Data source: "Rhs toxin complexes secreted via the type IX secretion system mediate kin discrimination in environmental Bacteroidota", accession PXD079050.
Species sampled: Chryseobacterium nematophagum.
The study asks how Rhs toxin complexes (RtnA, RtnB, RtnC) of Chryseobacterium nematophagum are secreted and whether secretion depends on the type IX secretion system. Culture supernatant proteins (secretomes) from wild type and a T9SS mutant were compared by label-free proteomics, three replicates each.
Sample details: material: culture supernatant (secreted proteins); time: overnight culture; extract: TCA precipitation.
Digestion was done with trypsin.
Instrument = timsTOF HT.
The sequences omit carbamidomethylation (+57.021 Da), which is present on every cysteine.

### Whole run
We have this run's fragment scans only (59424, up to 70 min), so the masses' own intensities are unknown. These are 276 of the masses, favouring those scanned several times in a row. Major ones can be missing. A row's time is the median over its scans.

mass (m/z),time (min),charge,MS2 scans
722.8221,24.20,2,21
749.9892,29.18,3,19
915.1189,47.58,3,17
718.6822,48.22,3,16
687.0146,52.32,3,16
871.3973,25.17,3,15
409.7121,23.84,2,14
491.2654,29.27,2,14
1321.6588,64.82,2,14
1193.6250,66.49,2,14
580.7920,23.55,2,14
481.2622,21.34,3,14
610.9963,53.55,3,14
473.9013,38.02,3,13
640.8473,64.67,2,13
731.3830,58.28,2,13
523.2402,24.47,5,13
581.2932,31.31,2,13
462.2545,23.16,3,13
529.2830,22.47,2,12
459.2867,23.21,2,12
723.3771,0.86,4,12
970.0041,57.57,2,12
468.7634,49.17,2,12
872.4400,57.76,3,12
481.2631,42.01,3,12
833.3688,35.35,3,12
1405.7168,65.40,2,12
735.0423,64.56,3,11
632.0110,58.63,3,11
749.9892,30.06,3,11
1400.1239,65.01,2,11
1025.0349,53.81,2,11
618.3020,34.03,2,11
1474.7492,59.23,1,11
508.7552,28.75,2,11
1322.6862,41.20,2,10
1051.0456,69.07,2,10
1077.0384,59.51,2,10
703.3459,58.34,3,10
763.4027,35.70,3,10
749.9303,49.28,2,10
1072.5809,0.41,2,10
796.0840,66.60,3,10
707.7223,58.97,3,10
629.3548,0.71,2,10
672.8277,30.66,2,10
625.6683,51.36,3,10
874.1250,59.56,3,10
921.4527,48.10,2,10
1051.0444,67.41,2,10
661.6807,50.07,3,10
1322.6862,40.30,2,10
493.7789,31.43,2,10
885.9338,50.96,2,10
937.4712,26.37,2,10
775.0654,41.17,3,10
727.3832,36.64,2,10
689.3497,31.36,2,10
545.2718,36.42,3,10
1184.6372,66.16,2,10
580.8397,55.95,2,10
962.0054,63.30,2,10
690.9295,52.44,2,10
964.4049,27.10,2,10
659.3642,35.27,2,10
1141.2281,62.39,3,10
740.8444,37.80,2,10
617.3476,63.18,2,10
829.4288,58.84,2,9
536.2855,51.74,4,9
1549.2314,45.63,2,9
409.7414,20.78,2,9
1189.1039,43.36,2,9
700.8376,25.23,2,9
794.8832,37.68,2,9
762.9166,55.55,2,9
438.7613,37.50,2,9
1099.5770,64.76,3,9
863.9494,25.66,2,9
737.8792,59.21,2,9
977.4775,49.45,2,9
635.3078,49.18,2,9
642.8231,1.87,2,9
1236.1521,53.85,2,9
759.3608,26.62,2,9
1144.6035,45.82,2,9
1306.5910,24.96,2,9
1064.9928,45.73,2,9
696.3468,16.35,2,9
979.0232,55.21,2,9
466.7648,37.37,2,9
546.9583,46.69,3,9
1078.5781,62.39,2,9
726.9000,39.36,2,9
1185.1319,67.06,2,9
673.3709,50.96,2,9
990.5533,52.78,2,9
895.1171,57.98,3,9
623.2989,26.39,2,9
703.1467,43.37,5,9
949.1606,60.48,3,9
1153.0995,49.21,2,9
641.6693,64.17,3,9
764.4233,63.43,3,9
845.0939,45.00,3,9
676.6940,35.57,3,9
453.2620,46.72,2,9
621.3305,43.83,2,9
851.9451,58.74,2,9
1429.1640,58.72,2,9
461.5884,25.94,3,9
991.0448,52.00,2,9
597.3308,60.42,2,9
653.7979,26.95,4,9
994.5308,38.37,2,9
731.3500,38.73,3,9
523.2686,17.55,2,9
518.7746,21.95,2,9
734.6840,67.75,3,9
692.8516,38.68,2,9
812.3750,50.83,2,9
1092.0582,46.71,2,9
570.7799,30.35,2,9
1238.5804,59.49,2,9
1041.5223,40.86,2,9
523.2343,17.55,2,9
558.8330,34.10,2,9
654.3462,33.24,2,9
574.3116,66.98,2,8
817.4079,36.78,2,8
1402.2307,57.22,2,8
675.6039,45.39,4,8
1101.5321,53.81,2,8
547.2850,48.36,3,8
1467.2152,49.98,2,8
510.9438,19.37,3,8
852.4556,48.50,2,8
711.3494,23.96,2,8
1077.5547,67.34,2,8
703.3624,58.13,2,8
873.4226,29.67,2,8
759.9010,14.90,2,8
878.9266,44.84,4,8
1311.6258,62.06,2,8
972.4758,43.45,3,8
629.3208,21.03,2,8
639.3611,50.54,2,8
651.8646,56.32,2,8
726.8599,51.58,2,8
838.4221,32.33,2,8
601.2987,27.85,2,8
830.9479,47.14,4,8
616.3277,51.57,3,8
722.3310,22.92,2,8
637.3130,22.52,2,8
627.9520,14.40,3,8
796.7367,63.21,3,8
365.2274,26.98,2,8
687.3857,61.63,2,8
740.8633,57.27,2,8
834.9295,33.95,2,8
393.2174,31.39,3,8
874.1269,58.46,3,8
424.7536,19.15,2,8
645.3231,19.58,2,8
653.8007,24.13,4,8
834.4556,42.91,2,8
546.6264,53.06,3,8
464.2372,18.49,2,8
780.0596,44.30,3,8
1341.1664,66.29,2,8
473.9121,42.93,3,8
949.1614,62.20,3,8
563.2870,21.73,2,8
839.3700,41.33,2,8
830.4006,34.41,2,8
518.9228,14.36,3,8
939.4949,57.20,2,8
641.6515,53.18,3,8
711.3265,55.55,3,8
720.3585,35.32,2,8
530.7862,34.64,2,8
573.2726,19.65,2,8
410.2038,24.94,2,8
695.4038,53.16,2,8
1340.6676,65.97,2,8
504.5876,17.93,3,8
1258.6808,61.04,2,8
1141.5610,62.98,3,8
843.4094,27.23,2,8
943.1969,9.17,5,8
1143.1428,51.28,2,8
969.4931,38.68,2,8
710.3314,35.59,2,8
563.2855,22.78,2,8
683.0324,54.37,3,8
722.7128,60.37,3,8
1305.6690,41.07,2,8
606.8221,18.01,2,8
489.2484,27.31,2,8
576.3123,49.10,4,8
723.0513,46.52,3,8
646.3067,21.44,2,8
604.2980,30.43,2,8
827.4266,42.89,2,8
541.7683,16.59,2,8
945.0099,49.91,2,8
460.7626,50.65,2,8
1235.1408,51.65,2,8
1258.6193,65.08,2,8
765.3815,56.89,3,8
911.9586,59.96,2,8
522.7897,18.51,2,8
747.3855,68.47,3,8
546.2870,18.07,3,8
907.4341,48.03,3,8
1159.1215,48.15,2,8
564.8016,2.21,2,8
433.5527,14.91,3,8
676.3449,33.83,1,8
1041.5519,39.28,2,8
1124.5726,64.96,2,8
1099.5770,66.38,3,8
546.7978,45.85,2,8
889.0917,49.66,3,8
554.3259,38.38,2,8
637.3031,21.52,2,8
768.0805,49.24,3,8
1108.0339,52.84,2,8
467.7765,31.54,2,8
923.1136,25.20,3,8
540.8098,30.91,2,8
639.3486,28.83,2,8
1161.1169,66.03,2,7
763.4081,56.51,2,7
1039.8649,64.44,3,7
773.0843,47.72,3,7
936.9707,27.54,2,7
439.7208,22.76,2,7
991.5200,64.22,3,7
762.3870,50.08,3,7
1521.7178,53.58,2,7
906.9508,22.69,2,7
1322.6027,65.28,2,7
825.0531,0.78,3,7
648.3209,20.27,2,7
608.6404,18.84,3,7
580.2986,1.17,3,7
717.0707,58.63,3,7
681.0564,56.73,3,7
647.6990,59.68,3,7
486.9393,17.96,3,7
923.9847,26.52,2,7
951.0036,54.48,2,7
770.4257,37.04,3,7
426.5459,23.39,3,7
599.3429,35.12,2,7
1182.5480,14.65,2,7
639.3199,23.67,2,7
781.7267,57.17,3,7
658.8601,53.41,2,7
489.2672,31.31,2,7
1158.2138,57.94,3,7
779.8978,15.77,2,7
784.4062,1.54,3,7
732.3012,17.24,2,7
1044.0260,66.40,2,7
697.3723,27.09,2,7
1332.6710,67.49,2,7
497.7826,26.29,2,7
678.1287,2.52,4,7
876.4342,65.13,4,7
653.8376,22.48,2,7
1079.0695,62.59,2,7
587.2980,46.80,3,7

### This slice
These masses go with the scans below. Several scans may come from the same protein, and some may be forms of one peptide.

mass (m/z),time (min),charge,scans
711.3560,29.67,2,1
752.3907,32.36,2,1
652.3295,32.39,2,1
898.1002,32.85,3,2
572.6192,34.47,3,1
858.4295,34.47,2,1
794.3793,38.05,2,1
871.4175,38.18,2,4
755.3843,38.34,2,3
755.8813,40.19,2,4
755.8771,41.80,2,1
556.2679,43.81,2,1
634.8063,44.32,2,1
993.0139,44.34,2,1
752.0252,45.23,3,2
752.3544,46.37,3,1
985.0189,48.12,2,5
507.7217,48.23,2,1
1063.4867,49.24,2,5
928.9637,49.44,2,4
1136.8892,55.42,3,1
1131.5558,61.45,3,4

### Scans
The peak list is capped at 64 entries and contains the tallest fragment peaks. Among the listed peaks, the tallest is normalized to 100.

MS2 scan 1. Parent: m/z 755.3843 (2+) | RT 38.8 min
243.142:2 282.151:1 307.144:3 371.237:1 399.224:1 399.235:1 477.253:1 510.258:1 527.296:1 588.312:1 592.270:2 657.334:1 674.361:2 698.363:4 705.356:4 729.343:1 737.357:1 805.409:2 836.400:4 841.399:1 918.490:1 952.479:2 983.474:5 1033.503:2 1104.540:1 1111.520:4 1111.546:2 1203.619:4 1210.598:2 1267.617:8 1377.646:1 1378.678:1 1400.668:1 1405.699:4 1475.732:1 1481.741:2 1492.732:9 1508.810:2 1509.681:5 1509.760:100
Sequence: NKGVQFMLDAVCK
How sure: very high, 99%
Runners-up: none in contention
Assigned peaks:
m/z 243.142: b2
m/z 282.151: b3-H2O
m/z 307.144: y2
m/z 371.237: a4
m/z 399.224: internal LDAV
m/z 399.235: b4
m/z 477.253: y4
m/z 510.258: b5-NH3
m/z 527.296: b5
m/z 592.270: y5
m/z 657.334: b6-NH3
m/z 674.361: b6
m/z 698.363: y12²⁺
m/z 705.356: y6
m/z 805.409: b7
m/z 836.400: y7
m/z 918.490: b8
m/z 983.474: y8
m/z 1033.503: b9
m/z 1104.540: b10
m/z 1111.520: y9
m/z 1203.619: b11
m/z 1210.598: y10
m/z 1267.617: y11
m/z 1378.678: y12-NH3
m/z 1509.760: precursor

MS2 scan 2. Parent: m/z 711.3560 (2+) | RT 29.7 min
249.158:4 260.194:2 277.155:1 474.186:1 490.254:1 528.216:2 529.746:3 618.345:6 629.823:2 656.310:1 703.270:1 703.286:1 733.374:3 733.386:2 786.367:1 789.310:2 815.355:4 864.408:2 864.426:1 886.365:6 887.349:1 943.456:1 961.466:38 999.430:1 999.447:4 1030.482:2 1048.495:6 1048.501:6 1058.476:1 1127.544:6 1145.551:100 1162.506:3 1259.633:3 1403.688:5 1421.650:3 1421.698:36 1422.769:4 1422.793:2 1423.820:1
Sequence: YLPSPMDKDDIK
How sure: very high, 99%
Runners-up: none in contention
Assigned peaks:
m/z 249.158: a2
m/z 260.194: y2
m/z 277.155: b2
m/z 474.186: internal DKDD
m/z 490.254: y4
m/z 528.216: internal PSPMD
m/z 618.345: y5
m/z 629.823: y11²⁺
m/z 656.310: internal PSPMDK
m/z 733.374: y6
m/z 864.408: y7
m/z 943.456: y8-H2O
m/z 961.466: y8
m/z 1030.482: y9-H2O
m/z 1048.495: y9
m/z 1127.544: y10-H2O
m/z 1145.551: y10
m/z 1162.506: b10
m/z 1421.698: precursor

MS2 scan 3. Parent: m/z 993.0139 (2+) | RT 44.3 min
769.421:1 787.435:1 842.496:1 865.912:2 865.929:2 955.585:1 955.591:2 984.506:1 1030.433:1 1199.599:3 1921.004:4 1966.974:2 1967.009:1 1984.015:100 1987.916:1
Sequence: KATIDLSIIPM[Oxidation]TCGSSFK
How sure: low, 60%
Runners-up: none in contention
Assigned peaks:
m/z 842.496: b8
m/z 955.585: b9
m/z 984.506: precursor-NH3²⁺
m/z 1030.433: y9

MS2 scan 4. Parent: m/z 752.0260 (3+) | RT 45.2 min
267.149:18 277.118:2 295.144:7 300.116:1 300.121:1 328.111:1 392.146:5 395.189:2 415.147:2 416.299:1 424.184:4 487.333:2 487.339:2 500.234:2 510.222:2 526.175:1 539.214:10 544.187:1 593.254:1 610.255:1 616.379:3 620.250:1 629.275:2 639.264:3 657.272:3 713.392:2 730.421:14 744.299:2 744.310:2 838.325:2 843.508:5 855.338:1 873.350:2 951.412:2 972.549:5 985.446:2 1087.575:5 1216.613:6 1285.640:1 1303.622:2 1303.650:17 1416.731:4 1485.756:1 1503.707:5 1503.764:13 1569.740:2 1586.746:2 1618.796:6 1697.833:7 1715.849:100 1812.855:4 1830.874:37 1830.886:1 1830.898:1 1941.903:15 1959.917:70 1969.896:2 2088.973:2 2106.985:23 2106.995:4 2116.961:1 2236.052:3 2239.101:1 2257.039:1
Sequence: FFEDPDSISEDEINEALRK
How sure: very high, 99%
Runners-up: none in contention
Assigned peaks:
m/z 267.149: a2
m/z 277.118: internal FE
m/z 295.144: b2
m/z 300.121: internal PDS
m/z 392.146: internal FED
m/z 415.147: internal DPDS
m/z 416.299: y3
m/z 424.184: b3
m/z 487.333: y4
m/z 500.234: internal PDSIS
m/z 539.214: b4
m/z 616.379: y5
m/z 629.275: internal PDSISE
m/z 713.392: y6-NH3
m/z 730.421: y6
m/z 838.325: b7
m/z 843.508: y7
m/z 951.412: b8
m/z 972.549: y8
m/z 1087.575: y9
m/z 1216.613: y10
m/z 1285.640: y11-H2O
m/z 1303.650: y11
m/z 1416.731: y12
m/z 1485.756: y13-H2O
m/z 1503.764: y13
m/z 1618.796: y14
m/z 1697.833: y15-H2O
m/z 1715.849: y15
m/z 1812.855: y16-H2O
m/z 1830.874: y16
m/z 1941.903: y17-H2O
m/z 1959.917: y17
m/z 2088.973: y18-H2O
m/z 2106.985: y18

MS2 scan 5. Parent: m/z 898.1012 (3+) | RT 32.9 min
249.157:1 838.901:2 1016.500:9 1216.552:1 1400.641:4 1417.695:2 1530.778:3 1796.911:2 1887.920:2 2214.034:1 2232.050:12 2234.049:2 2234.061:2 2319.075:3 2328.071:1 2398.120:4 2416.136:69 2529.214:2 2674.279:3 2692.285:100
Against scan 2, this peptide measures about 1270.58 Da heavier. Moved by the same mass: that scan's y2 to 1530.778 (y14 here), y8 to 2232.050 (y20 here), y9 to 2319.075 (y21 here), y10 to 2416.136 (y22 here).
Sequence: YLPSPMDKDDIKGTDPNTDAEITR
How sure: high, 90%
Runners-up: none in contention
Assigned peaks:
m/z 838.901: b15²⁺
m/z 1016.500: y9
m/z 1417.695: y13
m/z 1530.778: y14
m/z 2214.034: y20-H2O
m/z 2232.050: y20
m/z 2319.075: y21
m/z 2398.120: y22-H2O
m/z 2416.136: y22
m/z 2529.214: y23
m/z 2692.285: precursor

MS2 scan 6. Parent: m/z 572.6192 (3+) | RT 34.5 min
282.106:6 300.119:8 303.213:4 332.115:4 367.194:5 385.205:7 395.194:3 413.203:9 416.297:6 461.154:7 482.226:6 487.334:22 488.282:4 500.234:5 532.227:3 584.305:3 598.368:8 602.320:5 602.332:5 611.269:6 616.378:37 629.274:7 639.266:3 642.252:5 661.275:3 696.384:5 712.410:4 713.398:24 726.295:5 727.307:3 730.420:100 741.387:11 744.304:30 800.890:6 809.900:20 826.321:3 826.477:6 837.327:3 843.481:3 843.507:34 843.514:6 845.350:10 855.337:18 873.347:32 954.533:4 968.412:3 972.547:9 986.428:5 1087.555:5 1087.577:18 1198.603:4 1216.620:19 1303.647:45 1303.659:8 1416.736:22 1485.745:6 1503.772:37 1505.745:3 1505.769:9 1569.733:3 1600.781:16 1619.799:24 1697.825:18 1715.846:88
Compared with scan 4, this peptide measures about 538.22 Da lighter. Recurring here: that scan's y6, y7, y8, y9, y10, y11, y12 and y13. Moved by the same mass: that scan's b8 to 413.203 (b4 here).
Sequence: PDSISEDEINEALRK
How sure: very high, 99%
Runners-up: none in contention
Assigned peaks:
m/z 282.106: b3-H2O
m/z 300.119: b3
m/z 303.213: y2
m/z 385.205: a4
m/z 395.194: b4-H2O
m/z 413.203: b4
m/z 416.297: y3
m/z 461.154: internal SEDE
m/z 482.226: b5-H2O
m/z 487.334: y4
m/z 500.234: b5
m/z 598.368: y5-H2O
m/z 611.269: b6-H2O
m/z 616.378: y5
m/z 629.274: b6
m/z 712.410: y6-H2O
m/z 713.398: y6-NH3
m/z 726.295: b7-H2O
m/z 730.420: y6
m/z 744.304: b7
m/z 800.890: y14-H2O²⁺
m/z 809.900: y14²⁺
m/z 826.477: y7-NH3
m/z 843.507: y7
m/z 845.350: a8
m/z 855.337: b8-H2O
m/z 873.347: b8
m/z 954.533: y8-H2O
m/z 968.412: b9-H2O
m/z 972.547: y8
m/z 986.428: b9
m/z 1087.577: y9
m/z 1198.603: y10-H2O
m/z 1216.620: y10
m/z 1303.647: y11
m/z 1416.736: y12
m/z 1485.745: y13-H2O
m/z 1503.772: y13
m/z 1569.733: b14
m/z 1600.781: y14-H2O
m/z 1715.846: precursor

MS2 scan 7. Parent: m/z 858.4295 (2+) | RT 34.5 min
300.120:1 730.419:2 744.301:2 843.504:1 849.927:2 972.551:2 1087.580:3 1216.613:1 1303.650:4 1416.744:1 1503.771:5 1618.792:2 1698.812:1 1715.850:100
Same neutral mass as scan 6, in a different charge state and at about the same time. The peaks in common include scan 6's y6, y7, y8, y9, y10, y11, y12 and y13.
Sequence: PDSISEDEINEALRK
How sure: very high, 99%
Runners-up: none in contention
Assigned peaks:
m/z 300.120: b3
m/z 730.419: y6
m/z 744.301: b7
m/z 843.504: y7
m/z 849.927: precursor-NH3²⁺
m/z 972.551: y8
m/z 1087.580: y9
m/z 1216.613: y10
m/z 1303.650: y11
m/z 1416.744: y12
m/z 1503.771: y13
m/z 1618.792: y14
m/z 1715.850: precursor

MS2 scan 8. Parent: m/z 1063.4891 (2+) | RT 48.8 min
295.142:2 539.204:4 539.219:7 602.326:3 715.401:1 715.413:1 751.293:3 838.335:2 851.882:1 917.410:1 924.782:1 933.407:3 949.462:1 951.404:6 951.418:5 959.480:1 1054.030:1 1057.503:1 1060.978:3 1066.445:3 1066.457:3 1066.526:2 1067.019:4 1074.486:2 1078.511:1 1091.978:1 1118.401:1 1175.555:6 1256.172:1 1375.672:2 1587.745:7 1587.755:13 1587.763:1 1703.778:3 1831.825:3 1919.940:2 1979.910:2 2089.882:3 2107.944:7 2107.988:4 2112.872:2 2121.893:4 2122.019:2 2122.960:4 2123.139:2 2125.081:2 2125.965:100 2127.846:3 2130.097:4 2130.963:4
Against scan 4, the neutral mass is about 128.09 Da lighter. Recurring here: that scan's b2, b4, b7 and b8. Moved by the same mass: that scan's y6 to 602.326 (y5 here), y7 to 715.413 (y6 here), y9 to 959.480 (y8 here), y11 to 1175.555 (y10 here), y13 to 1375.672 (y12 here).
Sequence: FFEDPDSISEDEINEALR
How sure: very high, 99%
Runners-up: none in contention
Assigned peaks:
m/z 295.142: b2
m/z 539.219: b4
m/z 602.326: y5
m/z 715.413: y6
m/z 751.293: b6
m/z 838.335: b7
m/z 851.882: y15²⁺
m/z 933.407: b8-H2O
m/z 951.404: b8
m/z 959.480: y8
m/z 1175.555: y10
m/z 1375.672: y12
m/z 1587.745: y14
m/z 1831.825: y16
m/z 2125.965: precursor

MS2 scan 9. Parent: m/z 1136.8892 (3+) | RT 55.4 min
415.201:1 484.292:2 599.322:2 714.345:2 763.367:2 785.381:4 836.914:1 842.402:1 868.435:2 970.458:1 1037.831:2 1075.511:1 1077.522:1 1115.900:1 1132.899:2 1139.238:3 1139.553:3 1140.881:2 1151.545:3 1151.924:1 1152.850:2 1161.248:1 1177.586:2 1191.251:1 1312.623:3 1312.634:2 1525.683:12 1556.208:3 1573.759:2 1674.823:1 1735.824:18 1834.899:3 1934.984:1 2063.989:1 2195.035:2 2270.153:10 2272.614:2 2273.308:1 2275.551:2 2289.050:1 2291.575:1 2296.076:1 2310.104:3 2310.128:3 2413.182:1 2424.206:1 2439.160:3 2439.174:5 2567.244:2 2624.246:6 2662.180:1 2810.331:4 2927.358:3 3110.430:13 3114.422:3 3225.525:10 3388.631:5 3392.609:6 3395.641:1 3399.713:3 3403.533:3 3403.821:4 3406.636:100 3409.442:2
Sequence: AIIWDDAGQGATFEVVPIPDDM[Oxidation]KDEVLEYR
How sure: high, 90%
Runners-up: none in contention
Assigned peaks:
m/z 484.292: b4
m/z 599.322: b5
m/z 714.345: b6
m/z 785.381: b7
m/z 842.402: b8
m/z 970.458: b9
m/z 1075.511: y28³⁺
m/z 1312.634: y23²⁺
m/z 1525.683: y12
m/z 1556.208: y27²⁺
m/z 1735.824: y14
m/z 1834.899: y15
m/z 2439.174: y21
m/z 2567.244: y22
m/z 2624.246: y23
m/z 2810.331: y25

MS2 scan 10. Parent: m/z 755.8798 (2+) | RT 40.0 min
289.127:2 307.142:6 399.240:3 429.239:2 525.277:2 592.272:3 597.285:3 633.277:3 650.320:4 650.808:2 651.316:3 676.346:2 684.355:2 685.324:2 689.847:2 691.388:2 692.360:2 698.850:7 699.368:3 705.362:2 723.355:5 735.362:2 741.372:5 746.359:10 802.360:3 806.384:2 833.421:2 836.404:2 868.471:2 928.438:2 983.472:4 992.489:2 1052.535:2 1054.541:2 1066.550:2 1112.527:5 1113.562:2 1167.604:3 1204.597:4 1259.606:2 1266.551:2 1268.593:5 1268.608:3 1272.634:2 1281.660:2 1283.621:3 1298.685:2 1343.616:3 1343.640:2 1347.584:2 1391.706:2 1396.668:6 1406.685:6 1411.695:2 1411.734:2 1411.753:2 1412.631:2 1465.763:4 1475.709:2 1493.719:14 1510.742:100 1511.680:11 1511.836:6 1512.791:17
Compared with scan 1, the neutral mass is about 0.99 Da heavier. Shared peaks include that scan's b4, y2, y5, y6, y7 and y8. Moved by the same mass, divided by the ion's charge: that scan's b7 to 806.384, b11 to 1204.597, y9 to 1112.527, y11 to 1268.608, y12²⁺ to 698.850.
Sequence: NKGVQ[Deamidated]FMLDAVCK
How sure: very high, 99%
Runners-up: none in contention
Assigned peaks:
m/z 307.142: y2
m/z 399.240: b4
m/z 592.272: y5
m/z 597.285: y10-H2O²⁺
m/z 689.847: y12-H2O²⁺
m/z 698.850: y12²⁺
m/z 705.362: y6
m/z 806.384: b7
m/z 836.404: y7
m/z 983.472: y8
m/z 1112.527: y9
m/z 1204.597: b11
m/z 1268.608: y11
m/z 1347.584: b12-NH3
m/z 1510.742: precursor

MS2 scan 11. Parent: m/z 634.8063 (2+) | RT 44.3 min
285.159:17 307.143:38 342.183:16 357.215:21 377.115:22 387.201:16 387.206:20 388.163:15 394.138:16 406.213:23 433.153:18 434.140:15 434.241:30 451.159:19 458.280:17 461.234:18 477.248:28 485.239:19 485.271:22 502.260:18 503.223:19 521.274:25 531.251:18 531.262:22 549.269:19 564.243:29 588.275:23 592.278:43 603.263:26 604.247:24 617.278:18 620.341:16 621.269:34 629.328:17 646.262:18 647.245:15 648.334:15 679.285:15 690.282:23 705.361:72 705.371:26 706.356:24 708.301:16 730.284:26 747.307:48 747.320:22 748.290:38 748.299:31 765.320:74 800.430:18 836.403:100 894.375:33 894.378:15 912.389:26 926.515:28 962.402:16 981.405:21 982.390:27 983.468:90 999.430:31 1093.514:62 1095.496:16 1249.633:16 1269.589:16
Sequence: GVQFMLDAVCK picked at isotope +1
How sure: low, 55%
Runners-up: GVQ[Deamidated]FMLDAVCK (very low, 30%)
Assigned peaks (first sequence):
m/z 285.159: b3
m/z 307.143: y2
m/z 406.213: y3
m/z 477.248: y4
m/z 592.278: y5
m/z 705.361: y6
m/z 836.403: y7
m/z 983.468: y8
m/z 1093.514: y9-H2O

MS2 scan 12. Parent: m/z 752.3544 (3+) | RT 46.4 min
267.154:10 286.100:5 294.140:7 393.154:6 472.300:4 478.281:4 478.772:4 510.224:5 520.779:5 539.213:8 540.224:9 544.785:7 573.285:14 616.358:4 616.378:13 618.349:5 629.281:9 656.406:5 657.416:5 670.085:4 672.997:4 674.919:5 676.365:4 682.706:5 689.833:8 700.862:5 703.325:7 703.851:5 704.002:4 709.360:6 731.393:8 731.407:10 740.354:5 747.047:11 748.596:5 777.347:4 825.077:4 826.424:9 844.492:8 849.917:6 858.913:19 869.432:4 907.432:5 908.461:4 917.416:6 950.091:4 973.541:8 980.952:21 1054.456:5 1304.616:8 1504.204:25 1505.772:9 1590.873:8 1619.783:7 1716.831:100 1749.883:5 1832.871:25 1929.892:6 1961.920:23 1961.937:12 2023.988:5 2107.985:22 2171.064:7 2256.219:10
Against scan 4, this peptide measures about 0.99 Da heavier. Recurring here: that scan's b4 and y5. Shifted by that mass: that scan's y6 to 731.407, y7 to 844.492, y8 to 973.541, y11 to 1304.616, y14 to 1619.783.
Sequence: FFEDPDSISEDEIN[Deamidated]EALRK
How sure: very high, 99%
Runners-up: none in contention
Assigned peaks:
m/z 267.154: a2
m/z 539.213: b4
m/z 544.785: y9²⁺
m/z 616.378: y5
m/z 629.281: internal PDSISE
m/z 700.862: y12-NH3²⁺
m/z 703.325: y18³⁺
m/z 709.360: y12²⁺
m/z 731.407: y6
m/z 844.492: y7
m/z 849.917: y15-H2O²⁺
m/z 858.913: y15²⁺
m/z 907.432: y16-H2O²⁺
m/z 973.541: y8
m/z 980.952: y17²⁺
m/z 1304.616: y11
m/z 1619.783: y14
m/z 1716.831: y15
m/z 2107.985: y18

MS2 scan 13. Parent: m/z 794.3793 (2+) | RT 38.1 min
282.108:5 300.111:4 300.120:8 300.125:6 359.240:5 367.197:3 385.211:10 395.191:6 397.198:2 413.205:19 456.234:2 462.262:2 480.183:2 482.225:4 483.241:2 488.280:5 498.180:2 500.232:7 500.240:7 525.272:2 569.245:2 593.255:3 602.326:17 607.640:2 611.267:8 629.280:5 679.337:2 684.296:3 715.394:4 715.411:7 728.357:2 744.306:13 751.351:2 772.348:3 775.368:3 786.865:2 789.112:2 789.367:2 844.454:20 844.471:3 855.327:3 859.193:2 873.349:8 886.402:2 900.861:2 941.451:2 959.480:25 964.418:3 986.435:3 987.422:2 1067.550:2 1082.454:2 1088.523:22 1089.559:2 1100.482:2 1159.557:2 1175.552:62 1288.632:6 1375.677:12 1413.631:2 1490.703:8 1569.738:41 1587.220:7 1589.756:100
Against scan 6, the neutral mass is about 128.09 Da lighter. The peaks in common include scan 6's b3, b4, b5, b6, b7, b8 and b9. Moved by the same mass: scan 6's y4 to 359.240 (y3 here), y5 to 488.280 (y4 here), y6 to 602.326 (y5 here), y7 to 715.411 (y6 here), y8 to 844.454 (y7 here).
Sequence: PDSISEDEINEALR
How sure: very high, 99%
Runners-up: none in contention
Assigned peaks:
m/z 282.108: b3-H2O
m/z 300.120: b3
m/z 359.240: y3
m/z 385.211: a4
m/z 395.191: b4-H2O
m/z 413.205: b4
m/z 482.225: b5-H2O
m/z 488.280: y4
m/z 500.232: b5
m/z 602.326: y5
m/z 611.267: b6-H2O
m/z 629.280: b6
m/z 679.337: y12-H2O²⁺
m/z 715.411: y6
m/z 744.306: b7
m/z 844.454: y7
m/z 855.327: b8-H2O
m/z 873.349: b8
m/z 959.480: y8
m/z 986.435: b9
m/z 1082.454: b10-H2O
m/z 1088.523: y9
m/z 1100.482: b10
m/z 1175.552: y10
m/z 1288.632: y11
m/z 1375.677: y12
m/z 1413.631: b13
m/z 1490.703: y13

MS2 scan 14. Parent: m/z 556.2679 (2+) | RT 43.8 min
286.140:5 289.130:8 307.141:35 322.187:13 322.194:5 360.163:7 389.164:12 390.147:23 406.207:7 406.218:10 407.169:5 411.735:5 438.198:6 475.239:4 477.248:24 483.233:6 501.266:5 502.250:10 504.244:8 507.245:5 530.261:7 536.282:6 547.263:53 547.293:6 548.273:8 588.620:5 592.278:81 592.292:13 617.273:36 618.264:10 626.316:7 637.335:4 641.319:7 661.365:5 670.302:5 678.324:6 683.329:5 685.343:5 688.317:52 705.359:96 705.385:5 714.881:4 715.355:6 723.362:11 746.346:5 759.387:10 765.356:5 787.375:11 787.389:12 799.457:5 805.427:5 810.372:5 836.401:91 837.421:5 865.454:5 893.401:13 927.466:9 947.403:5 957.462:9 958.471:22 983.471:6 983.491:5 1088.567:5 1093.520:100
Compared with scan 1, the neutral mass is about 398.23 Da lighter. The peaks in common include that scan's y2, y4, y5, y6, y7 and y8. Moved by the same mass: scan 1's b7 to 407.169 (b3 here).
Sequence: QFMLDAVCK
How sure: very high, 99%
Runners-up: none in contention
Assigned peaks:
m/z 286.140: internal DAV
m/z 307.141: y2
m/z 389.164: b3-H2O
m/z 390.147: b3-NH3
m/z 406.207: y3
m/z 407.169: b3
m/z 477.248: y4
m/z 483.233: y8-H2O²⁺
m/z 502.250: b4-H2O
m/z 547.263: precursor-H2O²⁺
m/z 592.278: y5
m/z 617.273: b5-H2O
m/z 618.264: b5-NH3
m/z 688.317: b6-H2O
m/z 705.359: y6
m/z 787.375: b7-H2O
m/z 836.401: y7
m/z 947.403: b8-H2O
m/z 983.471: y8

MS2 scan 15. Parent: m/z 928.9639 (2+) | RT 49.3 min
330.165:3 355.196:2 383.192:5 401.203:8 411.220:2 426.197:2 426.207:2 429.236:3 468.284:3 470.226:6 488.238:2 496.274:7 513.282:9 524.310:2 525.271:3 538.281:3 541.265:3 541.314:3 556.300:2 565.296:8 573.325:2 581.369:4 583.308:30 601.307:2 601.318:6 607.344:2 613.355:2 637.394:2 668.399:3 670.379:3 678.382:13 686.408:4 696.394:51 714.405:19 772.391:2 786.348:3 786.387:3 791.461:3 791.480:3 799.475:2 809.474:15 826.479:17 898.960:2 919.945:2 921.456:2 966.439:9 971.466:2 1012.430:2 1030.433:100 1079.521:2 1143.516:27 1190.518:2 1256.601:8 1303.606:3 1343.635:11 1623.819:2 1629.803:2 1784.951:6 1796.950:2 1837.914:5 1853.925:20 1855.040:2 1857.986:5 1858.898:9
Sequence: ATIDLSIIPM[Oxidation]TCGSSFK
How sure: very high, 99%
Runners-up: none in contention
Assigned peaks:
m/z 330.165: internal TID
m/z 383.192: b4-H2O
m/z 401.203: b4
m/z 429.236: internal IDLS
m/z 496.274: b5-H2O
m/z 525.271: y5
m/z 573.325: a6
m/z 583.308: b6-H2O
m/z 601.318: b6
m/z 686.408: a7
m/z 696.394: b7-H2O
m/z 714.405: b7
m/z 786.348: y7
m/z 786.387: y14²⁺
m/z 809.474: b8-H2O
m/z 919.945: precursor-H2O²⁺
m/z 966.439: y9-CH4SO
m/z 1012.430: y9-H2O
m/z 1030.433: y9
m/z 1079.521: y10-CH4SO
m/z 1143.516: y10
m/z 1256.601: y11
m/z 1343.635: y12

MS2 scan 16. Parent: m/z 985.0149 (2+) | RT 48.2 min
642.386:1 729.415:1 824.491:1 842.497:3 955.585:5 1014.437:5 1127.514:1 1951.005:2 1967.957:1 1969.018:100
Sequence: KATIDLSIIPMTCGSSFK
How sure: low, 60%
Runners-up: none in contention
Assigned peaks:
m/z 642.386: b6
m/z 729.415: b7
m/z 824.491: b8-H2O
m/z 842.497: b8
m/z 955.585: b9
m/z 1014.437: y9
m/z 1127.514: y10
m/z 1969.018: precursor

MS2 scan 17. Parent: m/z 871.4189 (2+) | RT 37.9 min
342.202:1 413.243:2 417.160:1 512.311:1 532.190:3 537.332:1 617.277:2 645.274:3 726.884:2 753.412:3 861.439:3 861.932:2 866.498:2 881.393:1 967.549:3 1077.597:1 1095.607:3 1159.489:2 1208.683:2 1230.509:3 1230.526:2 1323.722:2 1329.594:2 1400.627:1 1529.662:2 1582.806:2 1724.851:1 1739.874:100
Sequence: LVEAVADYDETLM[Oxidation]EK
How sure: high, 90%
Runners-up: none in contention
Assigned peaks:
m/z 342.202: b3
m/z 413.243: b4
m/z 512.311: b5
m/z 861.439: b8
m/z 881.393: y7
m/z 1159.489: y9
m/z 1230.526: y10
m/z 1329.594: y11
m/z 1400.627: y12
m/z 1529.662: y13
Another precursor seems to contribute: GTEEDIQTLTDKYVK (2+), giving b4 417.160, b5 532.190, b6 645.274, y7 866.498, y8 967.549, y9 1095.607, y11 1323.722

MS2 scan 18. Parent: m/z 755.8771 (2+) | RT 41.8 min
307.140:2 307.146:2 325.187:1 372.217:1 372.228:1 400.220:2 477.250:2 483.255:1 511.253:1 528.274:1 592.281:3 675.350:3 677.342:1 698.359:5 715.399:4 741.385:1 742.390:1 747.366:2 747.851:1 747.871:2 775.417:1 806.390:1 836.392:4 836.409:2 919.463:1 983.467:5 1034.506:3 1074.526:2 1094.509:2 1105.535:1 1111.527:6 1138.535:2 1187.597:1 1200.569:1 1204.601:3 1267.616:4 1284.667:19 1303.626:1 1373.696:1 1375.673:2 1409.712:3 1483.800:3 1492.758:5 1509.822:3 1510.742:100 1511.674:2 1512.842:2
The same precursor as scan 10, but 2 min later. A modification may sit on another residue here, which would move the fragments between the two sites. The peaks in common include scan 10's b7, b11, y2, y5, y7 and y8.
Sequence: N[Deamidated]KGVQFMLDAVCK
How sure: very high, 99%
Runners-up: none in contention
Assigned peaks:
m/z 307.146: y2
m/z 400.220: b4
m/z 477.250: y4
m/z 511.253: b5-NH3
m/z 528.274: b5
m/z 592.281: y5
m/z 675.350: b6
m/z 698.359: y12²⁺
m/z 747.366: precursor-NH3²⁺
m/z 747.871: precursor-NH3²⁺ isotope
m/z 806.390: b7
m/z 836.392: y7
m/z 919.463: b8
m/z 983.467: y8
m/z 1034.506: b9
m/z 1094.509: y9-NH3
m/z 1105.535: b10
m/z 1111.527: y9
m/z 1187.597: b11-NH3
m/z 1204.601: b11
m/z 1267.616: y11
m/z 1510.742: precursor

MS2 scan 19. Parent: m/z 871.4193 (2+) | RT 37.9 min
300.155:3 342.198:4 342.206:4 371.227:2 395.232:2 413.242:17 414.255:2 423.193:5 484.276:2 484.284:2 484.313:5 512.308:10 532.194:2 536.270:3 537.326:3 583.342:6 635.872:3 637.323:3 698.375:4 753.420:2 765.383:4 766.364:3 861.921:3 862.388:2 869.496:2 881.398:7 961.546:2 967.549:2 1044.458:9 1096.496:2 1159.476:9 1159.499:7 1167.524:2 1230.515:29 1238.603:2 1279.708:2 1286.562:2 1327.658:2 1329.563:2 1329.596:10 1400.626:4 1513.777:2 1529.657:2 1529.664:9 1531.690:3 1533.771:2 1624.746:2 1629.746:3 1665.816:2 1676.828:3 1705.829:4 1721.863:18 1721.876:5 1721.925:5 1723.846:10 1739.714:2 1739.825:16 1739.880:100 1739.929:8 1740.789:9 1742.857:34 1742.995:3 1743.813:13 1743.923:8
Same precursor as scan 17 and at about the same time. The peaks in common include that scan's b4, b5, y7, y9, y10, y11, y12 and y13.
Sequence: LVEAVADYDETLM[Oxidation]EK
How sure: very high, 99%
Runners-up: none in contention
Assigned peaks:
m/z 300.155: internal VEA
m/z 342.206: b3
m/z 395.232: b4-H2O
m/z 413.242: b4
m/z 423.193: y3
m/z 484.313: a5
m/z 512.308: b5
m/z 536.270: y4
m/z 583.342: b6
m/z 637.323: y5
m/z 698.375: b7
m/z 766.364: y6
m/z 881.398: y7
m/z 1044.458: y8
m/z 1159.476: y9
m/z 1230.515: y10
m/z 1329.596: y11
m/z 1400.626: y12
m/z 1529.664: y13

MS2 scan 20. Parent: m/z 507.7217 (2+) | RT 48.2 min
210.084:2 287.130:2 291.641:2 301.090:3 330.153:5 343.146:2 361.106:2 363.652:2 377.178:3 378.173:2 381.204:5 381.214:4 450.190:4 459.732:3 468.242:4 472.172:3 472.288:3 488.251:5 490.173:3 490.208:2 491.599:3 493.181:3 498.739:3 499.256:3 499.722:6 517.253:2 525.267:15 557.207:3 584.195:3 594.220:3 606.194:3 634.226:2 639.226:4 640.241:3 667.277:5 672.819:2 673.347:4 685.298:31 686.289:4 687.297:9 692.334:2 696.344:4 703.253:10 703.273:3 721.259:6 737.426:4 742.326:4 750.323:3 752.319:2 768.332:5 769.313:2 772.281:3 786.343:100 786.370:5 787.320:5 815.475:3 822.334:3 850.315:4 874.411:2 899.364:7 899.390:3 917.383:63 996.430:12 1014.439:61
Sequence: PMTCGSSFK
How sure: very high, 99%
Runners-up: none in contention
Assigned peaks:
m/z 330.153: b3
m/z 343.146: y6²⁺
m/z 381.214: y3
m/z 450.190: y8-H2O²⁺
m/z 468.242: y4
m/z 472.172: b4-H2O
m/z 490.173: b4
m/z 525.267: y5
m/z 634.226: b6
m/z 667.277: y6-H2O
m/z 685.298: y6
m/z 703.253: b7-H2O
m/z 721.259: b7
m/z 768.332: y7-H2O
m/z 769.313: y7-NH3
m/z 786.343: y7
m/z 850.315: b8-H2O
m/z 899.364: y8-H2O
m/z 917.383: y8
m/z 1014.439: precursor

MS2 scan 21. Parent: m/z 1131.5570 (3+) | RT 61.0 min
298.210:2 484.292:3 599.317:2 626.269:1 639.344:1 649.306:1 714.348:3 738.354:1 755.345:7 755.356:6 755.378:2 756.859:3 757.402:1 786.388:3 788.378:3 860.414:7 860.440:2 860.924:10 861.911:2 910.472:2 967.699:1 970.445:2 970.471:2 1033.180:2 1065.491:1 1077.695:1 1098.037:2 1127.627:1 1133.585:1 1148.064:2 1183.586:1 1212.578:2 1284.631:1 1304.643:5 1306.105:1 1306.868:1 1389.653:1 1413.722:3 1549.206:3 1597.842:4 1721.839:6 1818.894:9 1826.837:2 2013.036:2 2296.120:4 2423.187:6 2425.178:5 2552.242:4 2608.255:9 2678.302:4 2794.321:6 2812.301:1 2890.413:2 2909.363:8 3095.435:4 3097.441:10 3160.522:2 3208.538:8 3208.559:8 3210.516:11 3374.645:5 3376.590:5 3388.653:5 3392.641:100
Compared with scan 9, the neutral mass is about 16.00 Da lighter. The peaks in common include scan 9's b4, b5, b6 and b9. Moved by the same mass, divided by the ion's charge: that scan's y15 to 1818.894, y21 to 2423.187, y23 to 2608.255, y23²⁺ to 1304.643, y25 to 2794.321.
Sequence: AIIWDDAGQGATFEVVPIPDDMKDEVLEYR
How sure: high, 90%
Runners-up: none in contention
Assigned peaks:
m/z 298.210: b3
m/z 484.292: b4
m/z 599.317: b5
m/z 649.306: y10²⁺
m/z 714.348: b6
m/z 755.345: y12²⁺
m/z 860.414: y14²⁺
m/z 860.924: y14²⁺ isotope
m/z 970.471: b9
m/z 1148.064: y19²⁺
m/z 1183.586: y20²⁺
m/z 1304.643: y23²⁺
m/z 1818.894: y15
m/z 2423.187: y21
m/z 2608.255: y23
m/z 2794.321: y25
m/z 2909.363: y26
m/z 3095.435: y27
m/z 3208.538: y28
m/z 3392.641: precursor

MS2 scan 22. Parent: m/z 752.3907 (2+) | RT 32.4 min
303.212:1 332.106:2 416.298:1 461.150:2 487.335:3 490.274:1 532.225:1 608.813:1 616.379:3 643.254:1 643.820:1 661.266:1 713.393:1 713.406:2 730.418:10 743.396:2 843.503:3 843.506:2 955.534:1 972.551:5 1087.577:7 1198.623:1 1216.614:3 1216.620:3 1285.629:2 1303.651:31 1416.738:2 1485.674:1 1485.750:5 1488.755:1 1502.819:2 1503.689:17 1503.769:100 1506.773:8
Against scan 6, this peptide measures about 212.07 Da lighter. The peaks in common include that scan's y5, y6, y7, y8, y9, y10, y11 and y12. Moved by the same mass: scan 6's b7 to 532.225 (b5 here), b8 to 661.266 (b6 here).
Sequence: SISEDEINEALRK
How sure: very high, 99%
Runners-up: none in contention
Assigned peaks:
m/z 303.212: y2
m/z 332.106: internal SED
m/z 416.298: y3
m/z 461.150: internal SEDE
m/z 487.335: y4
m/z 532.225: b5
m/z 608.813: y10²⁺
m/z 616.379: y5
m/z 643.254: b6-H2O
m/z 643.820: y11-NH3²⁺
m/z 661.266: b6
m/z 713.393: y6-NH3
m/z 730.418: y6
m/z 843.503: y7
m/z 955.534: y8-NH3
m/z 972.551: y8
m/z 1087.577: y9
m/z 1198.623: y10-H2O
m/z 1216.614: y10
m/z 1285.629: y11-H2O
m/z 1303.651: y11
m/z 1416.738: y12
m/z 1503.769: precursor

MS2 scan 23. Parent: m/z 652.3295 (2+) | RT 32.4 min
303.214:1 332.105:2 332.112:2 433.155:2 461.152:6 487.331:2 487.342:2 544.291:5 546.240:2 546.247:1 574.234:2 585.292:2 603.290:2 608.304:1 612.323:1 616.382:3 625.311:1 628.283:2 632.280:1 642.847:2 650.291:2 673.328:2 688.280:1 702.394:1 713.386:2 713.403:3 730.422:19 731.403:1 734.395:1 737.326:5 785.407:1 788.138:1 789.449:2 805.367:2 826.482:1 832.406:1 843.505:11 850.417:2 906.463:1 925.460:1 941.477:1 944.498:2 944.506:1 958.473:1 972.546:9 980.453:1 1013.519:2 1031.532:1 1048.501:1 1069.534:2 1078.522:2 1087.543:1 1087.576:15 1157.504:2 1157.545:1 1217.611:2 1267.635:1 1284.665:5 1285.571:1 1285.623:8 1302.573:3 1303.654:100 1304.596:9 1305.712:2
Compared with scan 22, the neutral mass is about 200.12 Da lighter. Shared peaks include that scan's y2, y4, y5, y6, y7, y8 and y9. Moved by the same mass: scan 22's b6 to 461.152 (b4 here).
Sequence: SEDEINEALRK
How sure: very high, 99%
Runners-up: none in contention
Assigned peaks:
m/z 303.214: y2
m/z 332.112: b3
m/z 433.155: a4
m/z 461.152: b4
m/z 487.331: y4
m/z 544.291: y9²⁺
m/z 546.240: a5
m/z 574.234: b5
m/z 616.382: y5
m/z 688.280: b6
m/z 730.422: y6
m/z 826.482: y7-NH3
m/z 843.505: y7
m/z 972.546: y8
m/z 1087.576: y9
m/z 1157.545: b10
m/z 1303.654: precursor

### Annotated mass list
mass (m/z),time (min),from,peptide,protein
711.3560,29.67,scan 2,YLPSPMDKDDIK,fusA
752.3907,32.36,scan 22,SISEDEINEALRK,fusA
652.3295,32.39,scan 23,SEDEINEALRK,fusA
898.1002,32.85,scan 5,YLPSPMDKDDIKGTDPNTDAEITR,fusA
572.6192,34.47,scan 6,PDSISEDEINEALRK,fusA
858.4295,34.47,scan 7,PDSISEDEINEALRK,fusA
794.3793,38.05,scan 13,PDSISEDEINEALR,fusA
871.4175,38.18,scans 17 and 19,LVEAVADYDETLM[Oxidation]EK,fusA
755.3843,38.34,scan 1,NKGVQFMLDAVCK,fusA
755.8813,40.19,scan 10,NKGVQ[Deamidated]FMLDAVCK,fusA
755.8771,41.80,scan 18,N[Deamidated]KGVQFMLDAVCK,fusA
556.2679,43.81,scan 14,QFMLDAVCK,fusA
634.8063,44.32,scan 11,GVQFMLDAVCK picked at isotope +1 (uncertain),fusA
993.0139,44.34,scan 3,KATIDLSIIPM[Oxidation]TCGSSFK (uncertain),"fusA, if the peptide is right"
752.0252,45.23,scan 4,FFEDPDSISEDEINEALRK,fusA
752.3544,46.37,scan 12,FFEDPDSISEDEIN[Deamidated]EALRK,fusA
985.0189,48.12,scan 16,KATIDLSIIPMTCGSSFK (uncertain),"fusA, if the peptide is right"
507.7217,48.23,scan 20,PMTCGSSFK,fusA
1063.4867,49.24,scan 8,FFEDPDSISEDEINEALR,fusA
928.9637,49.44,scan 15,ATIDLSIIPM[Oxidation]TCGSSFK,fusA
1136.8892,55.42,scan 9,AIIWDDAGQGATFEVVPIPDDM[Oxidation]KDEVLEYR,fusA
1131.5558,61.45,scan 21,AIIWDDAGQGATFEVVPIPDDMKDEVLEYR,fusA

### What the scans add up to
- Scans 1, 2, 4, 5, 6, 7, 8, 9, 10, 11, 12, 13, 14, 15, 17, 18, 19, 20, 21, 22 and 23: 15 peptides of Elongation factor G (fusA, A0A3M7LG00). These scans cover residues 194-223 and 226-313 of its 705 residues. Scans 3 and 16 may belong here too.